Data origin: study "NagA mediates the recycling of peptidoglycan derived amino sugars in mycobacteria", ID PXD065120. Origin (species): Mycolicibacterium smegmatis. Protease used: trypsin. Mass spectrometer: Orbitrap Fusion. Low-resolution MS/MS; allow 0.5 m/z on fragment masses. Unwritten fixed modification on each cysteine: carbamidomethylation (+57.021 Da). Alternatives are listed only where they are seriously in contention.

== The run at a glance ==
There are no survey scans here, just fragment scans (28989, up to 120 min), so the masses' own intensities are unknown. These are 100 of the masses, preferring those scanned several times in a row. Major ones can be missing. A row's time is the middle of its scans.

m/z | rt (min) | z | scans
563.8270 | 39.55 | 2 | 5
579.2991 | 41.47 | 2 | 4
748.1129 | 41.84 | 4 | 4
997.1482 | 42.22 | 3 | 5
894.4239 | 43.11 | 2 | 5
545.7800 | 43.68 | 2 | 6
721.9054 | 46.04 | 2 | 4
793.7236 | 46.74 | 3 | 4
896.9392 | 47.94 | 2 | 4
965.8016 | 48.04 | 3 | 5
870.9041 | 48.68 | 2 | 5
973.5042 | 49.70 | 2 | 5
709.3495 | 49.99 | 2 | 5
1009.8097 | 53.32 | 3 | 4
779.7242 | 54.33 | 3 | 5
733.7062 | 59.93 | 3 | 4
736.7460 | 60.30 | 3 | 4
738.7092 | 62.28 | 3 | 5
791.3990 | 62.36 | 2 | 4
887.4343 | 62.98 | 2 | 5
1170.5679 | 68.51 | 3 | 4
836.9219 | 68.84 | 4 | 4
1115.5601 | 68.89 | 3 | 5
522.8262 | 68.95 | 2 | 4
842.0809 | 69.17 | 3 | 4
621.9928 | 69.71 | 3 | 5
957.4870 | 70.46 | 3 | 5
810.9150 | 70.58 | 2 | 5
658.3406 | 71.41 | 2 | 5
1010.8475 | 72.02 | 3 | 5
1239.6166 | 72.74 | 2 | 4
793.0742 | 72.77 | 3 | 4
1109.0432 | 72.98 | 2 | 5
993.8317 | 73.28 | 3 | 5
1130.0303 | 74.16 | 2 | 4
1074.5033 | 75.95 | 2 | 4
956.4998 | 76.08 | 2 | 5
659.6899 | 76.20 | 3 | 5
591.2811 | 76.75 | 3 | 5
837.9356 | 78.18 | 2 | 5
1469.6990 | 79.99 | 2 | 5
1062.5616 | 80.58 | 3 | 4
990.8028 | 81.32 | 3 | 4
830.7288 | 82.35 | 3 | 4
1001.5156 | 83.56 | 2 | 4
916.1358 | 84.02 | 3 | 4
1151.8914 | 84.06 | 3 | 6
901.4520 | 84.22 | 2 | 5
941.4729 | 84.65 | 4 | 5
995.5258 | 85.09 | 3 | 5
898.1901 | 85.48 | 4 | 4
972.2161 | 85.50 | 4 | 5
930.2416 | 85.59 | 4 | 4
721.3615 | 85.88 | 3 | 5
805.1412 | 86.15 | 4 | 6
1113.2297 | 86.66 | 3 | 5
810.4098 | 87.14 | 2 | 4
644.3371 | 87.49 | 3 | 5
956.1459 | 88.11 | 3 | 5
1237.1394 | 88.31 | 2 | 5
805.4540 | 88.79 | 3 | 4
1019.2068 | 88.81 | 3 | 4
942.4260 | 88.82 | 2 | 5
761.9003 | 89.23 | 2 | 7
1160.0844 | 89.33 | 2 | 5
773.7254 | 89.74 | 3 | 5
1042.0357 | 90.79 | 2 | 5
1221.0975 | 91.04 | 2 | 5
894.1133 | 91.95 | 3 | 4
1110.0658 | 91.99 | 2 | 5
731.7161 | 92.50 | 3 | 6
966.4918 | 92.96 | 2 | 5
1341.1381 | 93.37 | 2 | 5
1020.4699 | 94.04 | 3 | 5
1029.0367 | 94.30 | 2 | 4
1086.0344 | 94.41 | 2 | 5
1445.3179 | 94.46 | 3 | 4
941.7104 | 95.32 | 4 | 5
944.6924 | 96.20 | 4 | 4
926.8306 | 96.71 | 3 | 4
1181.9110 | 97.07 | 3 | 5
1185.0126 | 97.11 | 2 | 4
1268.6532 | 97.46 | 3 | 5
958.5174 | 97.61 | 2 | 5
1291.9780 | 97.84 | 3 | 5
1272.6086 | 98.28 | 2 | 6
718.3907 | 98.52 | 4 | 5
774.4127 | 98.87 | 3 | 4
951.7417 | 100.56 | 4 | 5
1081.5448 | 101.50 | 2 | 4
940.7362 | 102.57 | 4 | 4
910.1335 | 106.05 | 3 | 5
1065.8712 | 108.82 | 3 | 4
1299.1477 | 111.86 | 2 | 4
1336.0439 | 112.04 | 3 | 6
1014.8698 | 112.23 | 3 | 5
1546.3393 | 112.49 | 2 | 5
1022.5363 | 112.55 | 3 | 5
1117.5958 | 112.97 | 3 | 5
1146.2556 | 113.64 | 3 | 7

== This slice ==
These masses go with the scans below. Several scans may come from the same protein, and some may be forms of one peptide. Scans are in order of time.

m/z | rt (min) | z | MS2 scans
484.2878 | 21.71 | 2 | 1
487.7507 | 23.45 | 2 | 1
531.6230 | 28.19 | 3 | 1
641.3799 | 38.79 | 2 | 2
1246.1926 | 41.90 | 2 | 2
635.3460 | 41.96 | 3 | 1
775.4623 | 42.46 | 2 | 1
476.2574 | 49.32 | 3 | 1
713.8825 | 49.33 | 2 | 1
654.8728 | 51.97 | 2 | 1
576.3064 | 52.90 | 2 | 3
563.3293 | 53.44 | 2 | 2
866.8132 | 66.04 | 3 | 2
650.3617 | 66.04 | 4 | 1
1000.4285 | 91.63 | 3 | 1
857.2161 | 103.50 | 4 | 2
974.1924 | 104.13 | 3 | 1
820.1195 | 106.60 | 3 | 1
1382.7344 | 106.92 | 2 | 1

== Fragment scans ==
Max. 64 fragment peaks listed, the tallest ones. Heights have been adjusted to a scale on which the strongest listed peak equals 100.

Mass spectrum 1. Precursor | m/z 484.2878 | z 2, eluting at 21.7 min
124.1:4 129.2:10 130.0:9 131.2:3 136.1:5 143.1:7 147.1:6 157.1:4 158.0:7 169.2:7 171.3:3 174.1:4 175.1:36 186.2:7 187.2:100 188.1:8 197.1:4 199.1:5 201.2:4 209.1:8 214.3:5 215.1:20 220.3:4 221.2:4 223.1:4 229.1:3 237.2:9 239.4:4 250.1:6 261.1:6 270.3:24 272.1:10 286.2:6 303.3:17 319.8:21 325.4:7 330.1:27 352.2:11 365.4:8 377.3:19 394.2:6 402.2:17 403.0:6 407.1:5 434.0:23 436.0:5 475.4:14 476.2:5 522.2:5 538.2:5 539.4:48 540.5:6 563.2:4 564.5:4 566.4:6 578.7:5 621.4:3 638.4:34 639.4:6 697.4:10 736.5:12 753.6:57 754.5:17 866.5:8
Top candidate: TLDVHVKR (confident)
Assigned peaks: y1-H2O 157.1 | y1-NH3 158.0 | y1 175.1 | a2 187.2 | b2-H2O 197.1 | b2 215.1 | y4²⁺ 270.3 | y2-NH3 286.2 | y2 303.3 | y5²⁺ 319.8 | b3 330.1 | y6²⁺ 377.3 | y3 402.2 | y7²⁺ 434.0 | p-H2O²⁺ 475.4 | y4 539.4 | y4 isotope 540.5 | b5 566.4 | y5-NH3 621.4 | y5 638.4 | y5 isotope 639.4 | y6-NH3 736.5 | y6 753.6 | y6 isotope 754.5 | y7 866.5

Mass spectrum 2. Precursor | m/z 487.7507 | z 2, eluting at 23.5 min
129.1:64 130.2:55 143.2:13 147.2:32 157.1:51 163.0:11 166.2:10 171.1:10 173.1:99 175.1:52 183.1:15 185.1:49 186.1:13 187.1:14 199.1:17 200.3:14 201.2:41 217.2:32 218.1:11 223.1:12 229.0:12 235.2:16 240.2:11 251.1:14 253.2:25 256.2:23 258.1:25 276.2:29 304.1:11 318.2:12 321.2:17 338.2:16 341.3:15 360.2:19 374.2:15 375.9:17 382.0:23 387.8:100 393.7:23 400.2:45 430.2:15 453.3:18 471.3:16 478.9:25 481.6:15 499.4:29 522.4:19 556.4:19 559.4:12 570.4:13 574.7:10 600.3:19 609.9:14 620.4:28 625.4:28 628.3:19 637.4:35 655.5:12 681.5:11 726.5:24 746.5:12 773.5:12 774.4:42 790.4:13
Top candidate: TVHDFVEK (confident)
Assigned peaks: y1-H2O 129.1 | y1 147.2 | a2 173.1 | b2-H2O 183.1 | b2 201.2 | y2-H2O 258.1 | y2 276.2 | b3 338.2 | y6²⁺ 387.8 | b4 453.3 | p-H2O²⁺ 478.9 | y4 522.4 | b5 600.3 | y5 637.4 | y6 774.4

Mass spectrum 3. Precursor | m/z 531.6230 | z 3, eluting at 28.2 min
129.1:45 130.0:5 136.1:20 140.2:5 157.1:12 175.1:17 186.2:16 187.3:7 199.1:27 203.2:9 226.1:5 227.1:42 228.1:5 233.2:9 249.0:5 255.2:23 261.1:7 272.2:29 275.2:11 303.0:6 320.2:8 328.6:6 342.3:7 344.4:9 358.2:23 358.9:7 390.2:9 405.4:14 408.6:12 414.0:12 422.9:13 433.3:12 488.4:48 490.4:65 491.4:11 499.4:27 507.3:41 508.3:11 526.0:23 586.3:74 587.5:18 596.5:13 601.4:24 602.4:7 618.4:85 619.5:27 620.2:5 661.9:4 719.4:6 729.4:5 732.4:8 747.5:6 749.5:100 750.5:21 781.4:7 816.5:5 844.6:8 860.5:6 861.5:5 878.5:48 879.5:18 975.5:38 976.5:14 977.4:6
Top candidate: RYIGKPEYSNLPR (confident)
Assigned peaks: a1 129.1 | immonium Y 136.1 | y1-H2O 157.1 | y1 175.1 | y2-NH3 255.2 | y2 272.2 | b2 320.2 | b6²⁺ 358.2 | b7-H2O²⁺ 414.0 | b7²⁺ 422.9 | b3 433.3 | y8²⁺ 488.4 | b4 490.4 | b4 isotope 491.4 | y4 499.4 | p-H2O³⁺ 526.0 | y5 586.3 | y5 isotope 587.5 | b5-NH3 601.4 | b5-NH3 isotope 602.4 | b5 618.4 | b5 isotope 619.5 | y6-NH3 732.4 | y6 749.5 | y6 isotope 750.5 | b7 844.6 | y7-H2O 860.5 | y7 878.5 | y7 isotope 879.5 | y8 975.5 | y8 isotope 976.5

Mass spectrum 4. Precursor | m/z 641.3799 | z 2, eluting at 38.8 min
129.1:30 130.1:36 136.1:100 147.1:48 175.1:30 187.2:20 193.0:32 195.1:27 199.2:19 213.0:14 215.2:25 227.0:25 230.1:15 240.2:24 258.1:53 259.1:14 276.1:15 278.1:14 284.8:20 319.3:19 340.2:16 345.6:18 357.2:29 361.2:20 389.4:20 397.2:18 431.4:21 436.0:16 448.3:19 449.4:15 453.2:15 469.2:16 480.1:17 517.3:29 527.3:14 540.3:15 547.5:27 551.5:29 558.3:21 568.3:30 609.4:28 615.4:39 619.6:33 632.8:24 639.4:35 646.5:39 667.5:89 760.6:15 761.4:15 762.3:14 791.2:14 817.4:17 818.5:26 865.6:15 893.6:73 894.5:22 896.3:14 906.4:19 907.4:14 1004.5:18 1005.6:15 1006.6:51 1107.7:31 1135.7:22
Top candidate: RAQVLVPELEK (confident)
Assigned peaks: a1 or y1-H2O 129.1 | y1-NH3 130.1 | y1 147.1 | y2-H2O 258.1 | y2 276.1 | y3 389.4 | b5 or b10²⁺ 568.3 | y5 615.4 | b6 667.5 | b8 893.6 | b8 isotope 894.5 | b9 1006.6 | b10 1135.7

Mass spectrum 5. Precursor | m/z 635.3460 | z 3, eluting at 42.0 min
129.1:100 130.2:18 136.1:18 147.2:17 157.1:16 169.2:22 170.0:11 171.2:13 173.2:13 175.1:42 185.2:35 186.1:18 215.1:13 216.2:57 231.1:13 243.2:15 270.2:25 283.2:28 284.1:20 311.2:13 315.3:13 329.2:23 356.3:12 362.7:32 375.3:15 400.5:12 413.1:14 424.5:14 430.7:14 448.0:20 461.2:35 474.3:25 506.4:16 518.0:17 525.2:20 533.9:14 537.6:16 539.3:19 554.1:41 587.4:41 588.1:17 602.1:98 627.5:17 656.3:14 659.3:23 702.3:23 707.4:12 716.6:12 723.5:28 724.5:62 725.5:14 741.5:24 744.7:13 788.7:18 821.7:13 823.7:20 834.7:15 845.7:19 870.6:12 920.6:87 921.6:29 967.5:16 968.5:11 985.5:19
Top candidate: SKIEEDPANPVHLVTVR (confident)
Assigned peaks: y1-H2O 157.1 | y1 175.1 | b2 216.2 | b3-H2O 311.2 | b3 329.2 | y6²⁺ 362.7 | y3 375.3 | y8²⁺ 461.2 | y4 474.3 | y9²⁺ 518.0 | y5 587.4 | y11²⁺ 602.1 | b12²⁺ or y12²⁺ 659.3 | b6 702.3 | y6 724.5 | y6 isotope 725.5 | y14²⁺ 788.7 | y8 920.6 | y8 isotope 921.6

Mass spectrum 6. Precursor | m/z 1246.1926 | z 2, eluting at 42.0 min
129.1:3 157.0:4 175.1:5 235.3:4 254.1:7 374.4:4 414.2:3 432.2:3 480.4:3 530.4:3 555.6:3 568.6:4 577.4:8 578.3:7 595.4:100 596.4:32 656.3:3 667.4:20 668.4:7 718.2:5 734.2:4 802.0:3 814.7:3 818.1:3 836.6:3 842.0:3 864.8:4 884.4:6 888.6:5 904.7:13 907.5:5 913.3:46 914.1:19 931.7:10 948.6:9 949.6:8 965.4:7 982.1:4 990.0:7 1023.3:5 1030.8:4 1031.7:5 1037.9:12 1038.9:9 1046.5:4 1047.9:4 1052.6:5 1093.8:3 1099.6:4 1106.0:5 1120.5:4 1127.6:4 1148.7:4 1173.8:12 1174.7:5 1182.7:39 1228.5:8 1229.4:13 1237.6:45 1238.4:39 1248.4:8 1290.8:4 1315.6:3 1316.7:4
Top candidate: RPLIDGPAPEPVTRPIDHVGVQK (probable)
Assigned peaks: b2 254.1 | y3 374.4 | y4-NH3 414.2 | b4 480.4 | y5 530.4 | b5-H2O 577.4 | b5 595.4 | b5 isotope 596.4 | y6 667.4 | y6 isotope 668.4 | y15²⁺ 836.6 | b17²⁺ 913.3 | b10 1046.5 | y10 1148.7 | p-H2O²⁺ 1237.6

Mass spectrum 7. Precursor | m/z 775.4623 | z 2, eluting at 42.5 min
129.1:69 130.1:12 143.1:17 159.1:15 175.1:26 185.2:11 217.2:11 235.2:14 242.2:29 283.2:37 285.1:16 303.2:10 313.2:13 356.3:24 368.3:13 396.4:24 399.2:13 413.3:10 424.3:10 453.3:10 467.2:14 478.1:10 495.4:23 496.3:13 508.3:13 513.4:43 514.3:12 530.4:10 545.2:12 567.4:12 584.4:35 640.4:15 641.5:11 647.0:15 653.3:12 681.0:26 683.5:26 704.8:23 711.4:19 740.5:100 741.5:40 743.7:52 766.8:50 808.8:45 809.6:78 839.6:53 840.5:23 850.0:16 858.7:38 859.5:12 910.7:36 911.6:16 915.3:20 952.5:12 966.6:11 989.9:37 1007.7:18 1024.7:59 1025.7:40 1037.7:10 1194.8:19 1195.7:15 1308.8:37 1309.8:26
Top candidate: LKNGLNAVGVAPIAGR (confident)
Assigned peaks: y1 175.1 | b2 242.2 | y3 303.2 | b3 356.3 | b4-NH3 396.4 | y4-NH3 399.2 | b4 413.3 | y5-H2O 495.4 | b5-H2O 508.3 | y5 513.4 | y5 isotope 514.3 | y6-NH3 567.4 | y6 584.4 | b6 640.4 | y7 683.5 | b7 711.4 | y8 740.5 | y8 isotope 741.5 | p-H2O²⁺ 766.8 | y9 839.6 | y9 isotope 840.5 | y10 910.7 | y10 isotope 911.6 | b10 966.6 | y11 1024.7 | y11 isotope 1025.7 | b11 1037.7 | y13 1194.8 | y13 isotope 1195.7 | y14 1308.8 | y14 isotope 1309.8

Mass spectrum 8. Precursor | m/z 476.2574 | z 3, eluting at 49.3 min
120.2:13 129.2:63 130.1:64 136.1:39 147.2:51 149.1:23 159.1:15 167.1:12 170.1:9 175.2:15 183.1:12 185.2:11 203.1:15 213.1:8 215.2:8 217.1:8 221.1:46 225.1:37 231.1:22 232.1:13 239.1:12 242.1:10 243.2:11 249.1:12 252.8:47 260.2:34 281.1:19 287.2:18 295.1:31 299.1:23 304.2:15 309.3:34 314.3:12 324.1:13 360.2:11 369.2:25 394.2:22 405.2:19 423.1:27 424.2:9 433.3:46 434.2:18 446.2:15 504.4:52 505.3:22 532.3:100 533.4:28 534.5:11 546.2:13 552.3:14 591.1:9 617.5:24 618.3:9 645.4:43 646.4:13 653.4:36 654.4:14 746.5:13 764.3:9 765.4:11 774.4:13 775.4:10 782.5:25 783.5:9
Top candidate: FREVLETEYLK (confident)
Assigned peaks: y1-H2O 129.2 | immonium Y 136.1 | y1 147.2 | b3²⁺ 217.1 | y2-NH3 243.2 | y2 260.2 | b2 304.2 | b3 433.3 | b3 isotope 434.2 | b4 532.3 | b4 isotope 533.4 | y4 552.3 | b5 645.4 | b5 isotope 646.4 | y5 653.4 | y5 isotope 654.4 | b6 774.4 | y6 782.5 | y6 isotope 783.5

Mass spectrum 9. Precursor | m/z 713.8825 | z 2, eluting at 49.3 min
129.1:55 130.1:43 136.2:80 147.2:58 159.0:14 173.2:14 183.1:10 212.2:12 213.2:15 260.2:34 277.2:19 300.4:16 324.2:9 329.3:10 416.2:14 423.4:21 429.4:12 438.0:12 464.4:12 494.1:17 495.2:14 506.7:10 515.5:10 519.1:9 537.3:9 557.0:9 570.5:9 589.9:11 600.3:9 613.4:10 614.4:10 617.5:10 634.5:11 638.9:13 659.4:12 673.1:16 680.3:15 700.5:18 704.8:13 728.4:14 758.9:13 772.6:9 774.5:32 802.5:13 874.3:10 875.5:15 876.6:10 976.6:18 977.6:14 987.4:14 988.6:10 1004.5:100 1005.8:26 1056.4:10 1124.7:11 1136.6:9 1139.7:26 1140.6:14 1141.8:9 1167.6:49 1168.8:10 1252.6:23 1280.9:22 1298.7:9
The same neutral mass as scan 8, at another charge and at about the same time. Shared peaks include that scan's b6, y1 and y2.
Top candidate: FREVLETEYLK (confident)
Assigned peaks: y1-H2O 129.1 | immonium Y 136.2 | y1 147.2 | y2 260.2 | b3-NH3 416.2 | y3 423.4 | p-H2O²⁺ 704.8 | b6 774.5 | b7 875.5 | b7 isotope 876.6 | y8-H2O or a8 976.6 | b8 1004.5 | b9 1167.6 | b9 isotope 1168.8

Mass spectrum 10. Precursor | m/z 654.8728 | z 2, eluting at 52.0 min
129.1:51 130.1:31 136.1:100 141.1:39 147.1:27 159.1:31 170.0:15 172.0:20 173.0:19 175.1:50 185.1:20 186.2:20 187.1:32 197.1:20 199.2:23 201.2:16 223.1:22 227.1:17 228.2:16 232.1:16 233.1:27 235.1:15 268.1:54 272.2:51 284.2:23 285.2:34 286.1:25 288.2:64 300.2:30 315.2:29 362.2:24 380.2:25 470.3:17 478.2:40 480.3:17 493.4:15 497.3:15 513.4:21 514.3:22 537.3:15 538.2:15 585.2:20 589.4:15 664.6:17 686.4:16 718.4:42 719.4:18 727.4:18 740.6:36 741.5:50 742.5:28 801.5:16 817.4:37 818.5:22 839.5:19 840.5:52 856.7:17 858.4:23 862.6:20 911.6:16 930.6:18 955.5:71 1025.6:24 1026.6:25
Compared with scan 7, this peptide measures about 241.18 Da lighter. The peaks in common include that scan's y1, y5, y8 and y9. Moved by the same mass: that scan's b4 to 172.0 (b2 here), b7 to 470.3 (b5 here).
Top candidate: NGLNAVGVAPIAGR (probable)
Assigned peaks: b2 172.0 | y1 175.1 | y2 232.1 | b3-NH3 268.1 | b3 285.2 | b5 470.3 | y5 513.4 | y8 740.6 | y9 839.5

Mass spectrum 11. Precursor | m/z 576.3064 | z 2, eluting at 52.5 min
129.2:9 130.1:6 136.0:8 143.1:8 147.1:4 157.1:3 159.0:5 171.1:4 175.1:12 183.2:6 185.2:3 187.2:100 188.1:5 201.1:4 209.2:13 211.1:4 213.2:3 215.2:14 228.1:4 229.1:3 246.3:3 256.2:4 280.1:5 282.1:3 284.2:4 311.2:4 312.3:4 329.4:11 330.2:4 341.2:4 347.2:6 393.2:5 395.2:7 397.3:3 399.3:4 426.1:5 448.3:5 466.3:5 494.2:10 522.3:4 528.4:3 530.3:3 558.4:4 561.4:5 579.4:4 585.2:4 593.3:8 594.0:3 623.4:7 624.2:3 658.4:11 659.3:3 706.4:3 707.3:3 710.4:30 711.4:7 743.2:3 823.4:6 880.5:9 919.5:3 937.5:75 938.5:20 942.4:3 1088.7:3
Top candidate: TLGGISTEFAR (confident)
Assigned peaks: y1-H2O 157.1 | y1 175.1 | a2 187.2 | b2 215.2 | y2-H2O 228.1 | y2 246.3 | b4-H2O 311.2 | y3 393.2 | y4 522.3 | y5 623.4 | y5 isotope 624.2 | y6 710.4 | y6 isotope 711.4 | y7 823.4 | y8 880.5 | y9-H2O 919.5 | y9 937.5 | y9 isotope 938.5

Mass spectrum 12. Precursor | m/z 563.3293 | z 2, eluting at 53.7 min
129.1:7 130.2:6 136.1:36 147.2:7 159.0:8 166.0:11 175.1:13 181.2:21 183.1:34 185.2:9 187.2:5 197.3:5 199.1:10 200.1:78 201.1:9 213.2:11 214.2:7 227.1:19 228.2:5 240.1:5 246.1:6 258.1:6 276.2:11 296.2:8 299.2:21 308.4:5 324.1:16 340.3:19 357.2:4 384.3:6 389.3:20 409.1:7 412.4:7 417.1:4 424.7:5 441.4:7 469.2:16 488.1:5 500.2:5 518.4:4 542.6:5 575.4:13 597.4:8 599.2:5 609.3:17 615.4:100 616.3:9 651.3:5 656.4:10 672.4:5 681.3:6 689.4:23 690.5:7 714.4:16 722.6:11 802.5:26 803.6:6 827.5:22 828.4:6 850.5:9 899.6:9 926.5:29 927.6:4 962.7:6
Relative to scan 4, the neutral mass is about 156.10 Da lighter. Recurring here: scan 4's y1, y2, y3 and y5. Shifted by that mass: scan 4's b9 to 850.5 (b8 here).
Top candidate: AQVLVPELEK (confident)
Assigned peaks: y1-H2O 129.1 | y1 147.2 | b2-NH3 183.1 | b2 200.1 | y2-H2O 258.1 | y2 276.2 | b3 299.2 | y5²⁺ 308.4 | a4 384.3 | y3 389.3 | b4 412.4 | y4-H2O 500.2 | y4 518.4 | y5 615.4 | y5 isotope 616.3 | y6 714.4 | y7 827.5 | y7 isotope 828.4 | b8 850.5 | y8 926.5 | y8 isotope 927.6 | b9-NH3 962.7

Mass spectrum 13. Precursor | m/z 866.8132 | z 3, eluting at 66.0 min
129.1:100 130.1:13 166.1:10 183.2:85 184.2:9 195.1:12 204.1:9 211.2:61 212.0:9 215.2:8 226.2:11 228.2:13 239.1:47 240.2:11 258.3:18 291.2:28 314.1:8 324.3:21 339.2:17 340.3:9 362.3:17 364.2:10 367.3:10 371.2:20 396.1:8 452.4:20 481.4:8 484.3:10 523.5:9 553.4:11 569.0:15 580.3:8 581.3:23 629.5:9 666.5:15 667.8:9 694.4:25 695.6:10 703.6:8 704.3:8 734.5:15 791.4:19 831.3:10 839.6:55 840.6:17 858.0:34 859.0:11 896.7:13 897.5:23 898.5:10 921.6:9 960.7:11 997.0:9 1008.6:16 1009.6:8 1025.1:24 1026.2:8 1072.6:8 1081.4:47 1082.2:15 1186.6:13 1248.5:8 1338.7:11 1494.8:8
Top candidate: VKPIIGAELPIENAQQGHDLLASGK (confident)
Assigned peaks: y1-H2O 129.1 | y2 204.1 | b2-NH3 211.2 | b2 228.2 | y3 291.2 | y4 362.3 | a6 580.3 | y14²⁺ 734.5 | y16²⁺ 839.6 | y9 897.5 | y9 isotope 898.5 | b9 921.6 | y18²⁺ 960.7 | b19-H2O²⁺ 997.0 | y10-NH3 1008.6 | y10-NH3 isotope 1009.6 | y21²⁺ 1081.4 | y23²⁺ 1186.6 | y13 1338.7

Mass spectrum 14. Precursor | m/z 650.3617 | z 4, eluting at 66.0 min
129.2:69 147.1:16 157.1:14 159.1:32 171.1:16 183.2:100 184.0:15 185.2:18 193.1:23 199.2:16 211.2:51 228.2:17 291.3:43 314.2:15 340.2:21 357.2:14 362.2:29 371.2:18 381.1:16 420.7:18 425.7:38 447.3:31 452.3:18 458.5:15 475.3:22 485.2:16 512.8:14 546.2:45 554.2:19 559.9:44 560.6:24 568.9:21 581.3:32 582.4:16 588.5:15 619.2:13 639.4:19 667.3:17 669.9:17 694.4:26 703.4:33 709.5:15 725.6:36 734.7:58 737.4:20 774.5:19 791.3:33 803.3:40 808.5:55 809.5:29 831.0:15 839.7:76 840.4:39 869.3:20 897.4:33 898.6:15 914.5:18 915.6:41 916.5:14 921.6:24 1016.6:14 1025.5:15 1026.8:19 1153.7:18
The same neutral mass as scan 13, in a different charge state and at about the same time. The peaks in common include that scan's b2, b9, y3, y4, y9, y14²⁺ and y16²⁺.
Top candidate: VKPIIGAELPIENAQQGHDLLASGK (confident)
Assigned peaks: y1-H2O 129.2 | y1 147.1 | b2 228.2 | y3 291.3 | b7²⁺ 340.2 | y4 362.2 | y8²⁺ 420.7 | y5 475.3 | y16³⁺ 559.9 | y13²⁺ 669.9 | y7 703.4 | y14²⁺ 734.7 | y15²⁺ or y23³⁺ 791.3 | b8 808.5 | b8 isotope 809.5 | y16²⁺ 839.7 | y8 840.4 | y9 897.4 | y9 isotope 898.6 | b9 921.6 | y10 1025.5 | y11 1153.7

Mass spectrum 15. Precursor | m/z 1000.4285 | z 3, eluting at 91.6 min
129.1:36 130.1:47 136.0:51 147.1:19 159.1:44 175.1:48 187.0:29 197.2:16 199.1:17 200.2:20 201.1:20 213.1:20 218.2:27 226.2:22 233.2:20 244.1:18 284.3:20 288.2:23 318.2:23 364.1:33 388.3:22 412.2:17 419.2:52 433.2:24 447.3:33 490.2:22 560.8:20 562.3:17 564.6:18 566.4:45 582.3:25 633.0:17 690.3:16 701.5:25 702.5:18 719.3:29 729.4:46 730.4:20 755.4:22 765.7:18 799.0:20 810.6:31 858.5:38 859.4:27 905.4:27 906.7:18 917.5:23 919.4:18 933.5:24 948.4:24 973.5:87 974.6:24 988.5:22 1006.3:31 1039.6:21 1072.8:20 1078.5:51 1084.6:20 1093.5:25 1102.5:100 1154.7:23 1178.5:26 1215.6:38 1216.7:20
Top candidate: KPGYDGTWTGDENTDM[Oxidation]LEDEYFMLR (confident)
Assigned peaks: immonium Y 136.0 | immonium W 159.1 | y1 175.1 | b2 226.2 | y2 288.2 | y3 419.2 | y4 566.4 | b7 719.3 | y5 729.4 | y5 isotope 730.4 | b15-H2O²⁺ 810.6 | y6 858.5 | y6 isotope 859.4 | b8 905.4 | y7 973.5 | y7 isotope 974.6 | b9-H2O or y16-H2O²⁺ 988.5 | y8 1102.5 | b11 1178.5 | y9 1215.6 | y9 isotope 1216.7

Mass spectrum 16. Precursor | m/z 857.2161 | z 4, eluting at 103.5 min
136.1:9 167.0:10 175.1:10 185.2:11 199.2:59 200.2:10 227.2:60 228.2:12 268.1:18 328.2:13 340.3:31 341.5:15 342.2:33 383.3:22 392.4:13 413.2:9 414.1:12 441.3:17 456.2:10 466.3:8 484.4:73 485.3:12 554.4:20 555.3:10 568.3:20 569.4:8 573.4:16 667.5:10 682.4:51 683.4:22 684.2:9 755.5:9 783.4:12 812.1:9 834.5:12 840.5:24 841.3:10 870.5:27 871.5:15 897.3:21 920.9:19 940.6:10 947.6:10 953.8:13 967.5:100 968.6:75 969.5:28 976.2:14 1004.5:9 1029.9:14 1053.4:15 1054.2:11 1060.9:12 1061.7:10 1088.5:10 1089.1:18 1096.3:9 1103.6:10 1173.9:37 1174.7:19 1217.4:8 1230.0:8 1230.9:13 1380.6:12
Top candidate: LIILDVPDDKIDELRAGLDALGLPSTPSHWR (confident)
Assigned peaks: y1 175.1 | a2 199.2 | b2 227.2 | b3 340.3 | y6²⁺ 392.4 | y8²⁺ 484.4 | b5 or y4-NH3 568.3 | b6 667.5 | y5 682.4 | y5 isotope 683.4 | y6 783.4 | y7 870.5 | y7 isotope 871.5 | y26³⁺ 953.8 | y8 967.5 | y8 isotope 968.6 | b19²⁺ 1053.4 | b20²⁺ 1088.5 | y20²⁺ 1096.3 | b22²⁺ 1173.9 | b23²⁺ 1230.0 | y25²⁺ 1380.6

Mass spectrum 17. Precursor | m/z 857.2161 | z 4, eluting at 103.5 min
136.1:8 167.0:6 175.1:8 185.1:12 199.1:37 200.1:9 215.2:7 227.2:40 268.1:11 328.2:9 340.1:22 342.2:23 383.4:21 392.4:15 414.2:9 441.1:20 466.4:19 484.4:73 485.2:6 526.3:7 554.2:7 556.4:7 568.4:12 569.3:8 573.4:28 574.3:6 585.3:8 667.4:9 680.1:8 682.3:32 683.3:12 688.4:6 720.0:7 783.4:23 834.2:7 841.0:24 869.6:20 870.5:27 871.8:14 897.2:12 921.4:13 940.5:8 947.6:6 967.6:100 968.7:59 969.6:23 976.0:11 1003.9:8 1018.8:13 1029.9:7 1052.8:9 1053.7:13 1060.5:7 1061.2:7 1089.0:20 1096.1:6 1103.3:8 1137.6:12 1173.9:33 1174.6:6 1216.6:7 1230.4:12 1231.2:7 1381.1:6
Same precursor as scan 16 and at about the same time. Shared peaks include scan 16's y1, y5, y6, y6²⁺, y7, y8, y8²⁺ and y20²⁺.
Top candidate: LIILDVPDDKIDELRAGLDALGLPSTPSHWR (confident)
Assigned peaks: y1 175.1 | a2 199.1 | b2 227.2 | b3 340.1 | y6²⁺ 392.4 | y8²⁺ 484.4 | b5 568.4 | y4 585.3 | b6 667.4 | y5 682.3 | y5 isotope 683.3 | y6 783.4 | y7 870.5 | y8 967.6 | y8 isotope 968.7 | b20²⁺ 1089.0 | y20²⁺ 1096.1 | y10 1137.6 | b22²⁺ 1173.9 | y22²⁺ 1216.6 | b23²⁺ 1230.4

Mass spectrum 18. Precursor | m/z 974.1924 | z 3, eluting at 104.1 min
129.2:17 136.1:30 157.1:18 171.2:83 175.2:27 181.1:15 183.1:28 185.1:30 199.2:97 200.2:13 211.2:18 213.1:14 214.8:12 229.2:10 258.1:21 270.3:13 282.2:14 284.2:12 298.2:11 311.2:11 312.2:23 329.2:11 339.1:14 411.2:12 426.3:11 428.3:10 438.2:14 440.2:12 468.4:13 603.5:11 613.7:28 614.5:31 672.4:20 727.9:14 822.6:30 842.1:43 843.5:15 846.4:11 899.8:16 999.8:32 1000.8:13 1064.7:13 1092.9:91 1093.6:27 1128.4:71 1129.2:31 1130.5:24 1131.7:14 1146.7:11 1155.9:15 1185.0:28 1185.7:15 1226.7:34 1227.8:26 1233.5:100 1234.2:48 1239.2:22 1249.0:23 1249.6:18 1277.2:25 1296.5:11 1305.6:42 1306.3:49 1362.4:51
Top candidate: VVLGSPLAGESLDEVIDGTPAIDEIVRR (probable)
Assigned peaks: a2 171.2 | y1 175.2 | b2-H2O 181.1 | b2 199.2 | a3 284.2 | b3 312.2 | b5-H2O 438.2 | y5 672.4 | y13²⁺ 727.9 | y23³⁺ 822.6 | y15²⁺ 842.1 | y16²⁺ 899.8 | y18²⁺ 999.8 | y20²⁺ 1092.9 | y21²⁺ 1128.4 | y22²⁺ 1185.0 | y11 1226.7 | y11 isotope 1227.8 | y23²⁺ 1233.5 | y25²⁺ 1305.6

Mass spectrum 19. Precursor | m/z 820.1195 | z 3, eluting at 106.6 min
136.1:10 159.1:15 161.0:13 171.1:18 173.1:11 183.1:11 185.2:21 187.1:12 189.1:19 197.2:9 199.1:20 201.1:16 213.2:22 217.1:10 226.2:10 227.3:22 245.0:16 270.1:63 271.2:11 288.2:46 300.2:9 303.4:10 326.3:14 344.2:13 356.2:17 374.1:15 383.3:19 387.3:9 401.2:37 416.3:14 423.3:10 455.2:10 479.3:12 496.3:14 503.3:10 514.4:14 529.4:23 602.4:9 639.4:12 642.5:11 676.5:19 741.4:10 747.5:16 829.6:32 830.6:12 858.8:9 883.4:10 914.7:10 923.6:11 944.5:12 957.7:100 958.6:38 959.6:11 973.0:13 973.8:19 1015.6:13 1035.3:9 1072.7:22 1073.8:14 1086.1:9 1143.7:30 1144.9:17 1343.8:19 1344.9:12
Top candidate: TSVLIVEDEESLADPLAFLLRK (confident)
Assigned peaks: b2-H2O 171.1 | b2 189.1 | b3-H2O 270.1 | b3 288.2 | y2 303.4 | b4-H2O 383.3 | b4 401.2 | y3 416.3 | y8²⁺ 479.3 | b5-H2O 496.3 | b5 514.4 | y4 529.4 | y5 676.5 | y6 747.5 | a8 829.6 | y16-H2O²⁺ 914.7 | y16²⁺ 923.6 | y8 957.7 | y8 isotope 958.6 | y17²⁺ 973.0 | y9 1072.7 | y9 isotope 1073.8 | y19²⁺ 1086.1 | y10 1143.7 | y10 isotope 1144.9 | y12 1343.8 | y12 isotope 1344.9

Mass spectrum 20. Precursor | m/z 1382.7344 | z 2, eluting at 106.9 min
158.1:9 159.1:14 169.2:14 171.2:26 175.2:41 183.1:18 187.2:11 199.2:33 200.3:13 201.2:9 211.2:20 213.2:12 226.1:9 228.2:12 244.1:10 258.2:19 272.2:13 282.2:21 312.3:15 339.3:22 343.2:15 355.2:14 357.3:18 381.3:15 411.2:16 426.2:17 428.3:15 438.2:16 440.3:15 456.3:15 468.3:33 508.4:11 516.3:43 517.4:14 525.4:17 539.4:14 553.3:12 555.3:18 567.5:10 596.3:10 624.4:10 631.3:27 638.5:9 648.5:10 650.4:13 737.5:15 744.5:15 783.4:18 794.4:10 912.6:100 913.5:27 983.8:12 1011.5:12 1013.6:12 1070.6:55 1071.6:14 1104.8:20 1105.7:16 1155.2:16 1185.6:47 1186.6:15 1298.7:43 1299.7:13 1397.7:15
Relative to scan 18, the neutral mass is about 156.10 Da lighter. Recurring here: scan 18's b2, b3 and y1. Shifted by that mass, divided by the ion's charge: scan 18's y5 to 516.3 (y4 here), y11 to 1070.6 (y10 here), y23²⁺ to 1155.2 (y22²⁺ here).
Top candidate: VVLGSPLAGESLDEVIDGTPAIDEIVR (confident)
Assigned peaks: a2 171.2 | y1 175.2 | b2 199.2 | b3 312.3 | a5 428.3 | b5-H2O 438.2 | b5 456.3 | y4 516.3 | y4 isotope 517.4 | a6 525.4 | b6 553.3 | y5 631.3 | a7 638.5 | b7-H2O 648.5 | b8 737.5 | y6 744.5 | b9 794.4 | y8 912.6 | y8 isotope 913.5 | y9 1013.6 | y10 1070.6 | y10 isotope 1071.6 | y22²⁺ 1155.2 | y11 1185.6 | y11 isotope 1186.6 | y12 1298.7 | y12 isotope 1299.7 | y13 1397.7

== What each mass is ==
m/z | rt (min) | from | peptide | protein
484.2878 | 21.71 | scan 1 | TLDVHVKR | regX3
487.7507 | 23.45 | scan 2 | TVHDFVEK | fadE3
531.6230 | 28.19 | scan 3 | RYIGKPEYSNLPR | assimilatory sulfite reductase (ferredoxin) (I7FQ98)
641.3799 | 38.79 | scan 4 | RAQVLVPELEK | assimilatory sulfite reductase (ferredoxin) (I7FQ98)
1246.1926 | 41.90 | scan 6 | RPLIDGPAPEPVTRPIDHVGVQK | assimilatory sulfite reductase (ferredoxin) (I7FQ98)
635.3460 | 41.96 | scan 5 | SKIEEDPANPVHLVTVR | regX3
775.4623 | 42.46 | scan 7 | LKNGLNAVGVAPIAGR | assimilatory sulfite reductase (ferredoxin) (I7FQ98)
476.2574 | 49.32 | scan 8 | FREVLETEYLK | assimilatory sulfite reductase (ferredoxin) (I7FQ98)
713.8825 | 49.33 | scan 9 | FREVLETEYLK | assimilatory sulfite reductase (ferredoxin) (I7FQ98)
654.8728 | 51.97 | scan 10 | NGLNAVGVAPIAGR | assimilatory sulfite reductase (ferredoxin) (I7FQ98)
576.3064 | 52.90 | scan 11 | TLGGISTEFAR | assimilatory sulfite reductase (ferredoxin) (I7FQ98)
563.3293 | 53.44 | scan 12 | AQVLVPELEK | assimilatory sulfite reductase (ferredoxin) (I7FQ98)
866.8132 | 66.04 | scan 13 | VKPIIGAELPIENAQQGHDLLASGK | Quinone oxidoreductase (A0R5Y8)
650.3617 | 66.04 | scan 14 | VKPIIGAELPIENAQQGHDLLASGK | Quinone oxidoreductase (A0R5Y8)
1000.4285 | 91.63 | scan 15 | KPGYDGTWTGDENTDM[Oxidation]LEDEYFMLR | assimilatory sulfite reductase (ferredoxin) (I7FQ98)
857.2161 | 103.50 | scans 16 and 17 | LIILDVPDDKIDELRAGLDALGLPSTPSHWR | assimilatory sulfite reductase (ferredoxin) (I7FQ98)
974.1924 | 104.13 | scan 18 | VVLGSPLAGESLDEVIDGTPAIDEIVRR | assimilatory sulfite reductase (ferredoxin) (I7FQ98)
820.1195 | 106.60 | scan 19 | TSVLIVEDEESLADPLAFLLRK | regX3
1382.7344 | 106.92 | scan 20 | VVLGSPLAGESLDEVIDGTPAIDEIVR | assimilatory sulfite reductase (ferredoxin) (I7FQ98)

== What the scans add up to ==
- Scans 1, 5 and 19: 3 peptides of Sensory transduction protein RegX3 (regX3, Q9F868). These scans cover residues 2-23, 194-201 and 204-220 of its 228 residues.
- Scans 3, 4, 6, 7, 8, 9, 10, 11, 12, 15, 16, 17, 18 and 20: 12 peptides of assimilatory sulfite reductase (ferredoxin) (MSMEI_4414, I7FQ98). These scans cover residues 88-112, 127-137, 182-221, 318-367, 396-426 and 448-458 of its 569 residues.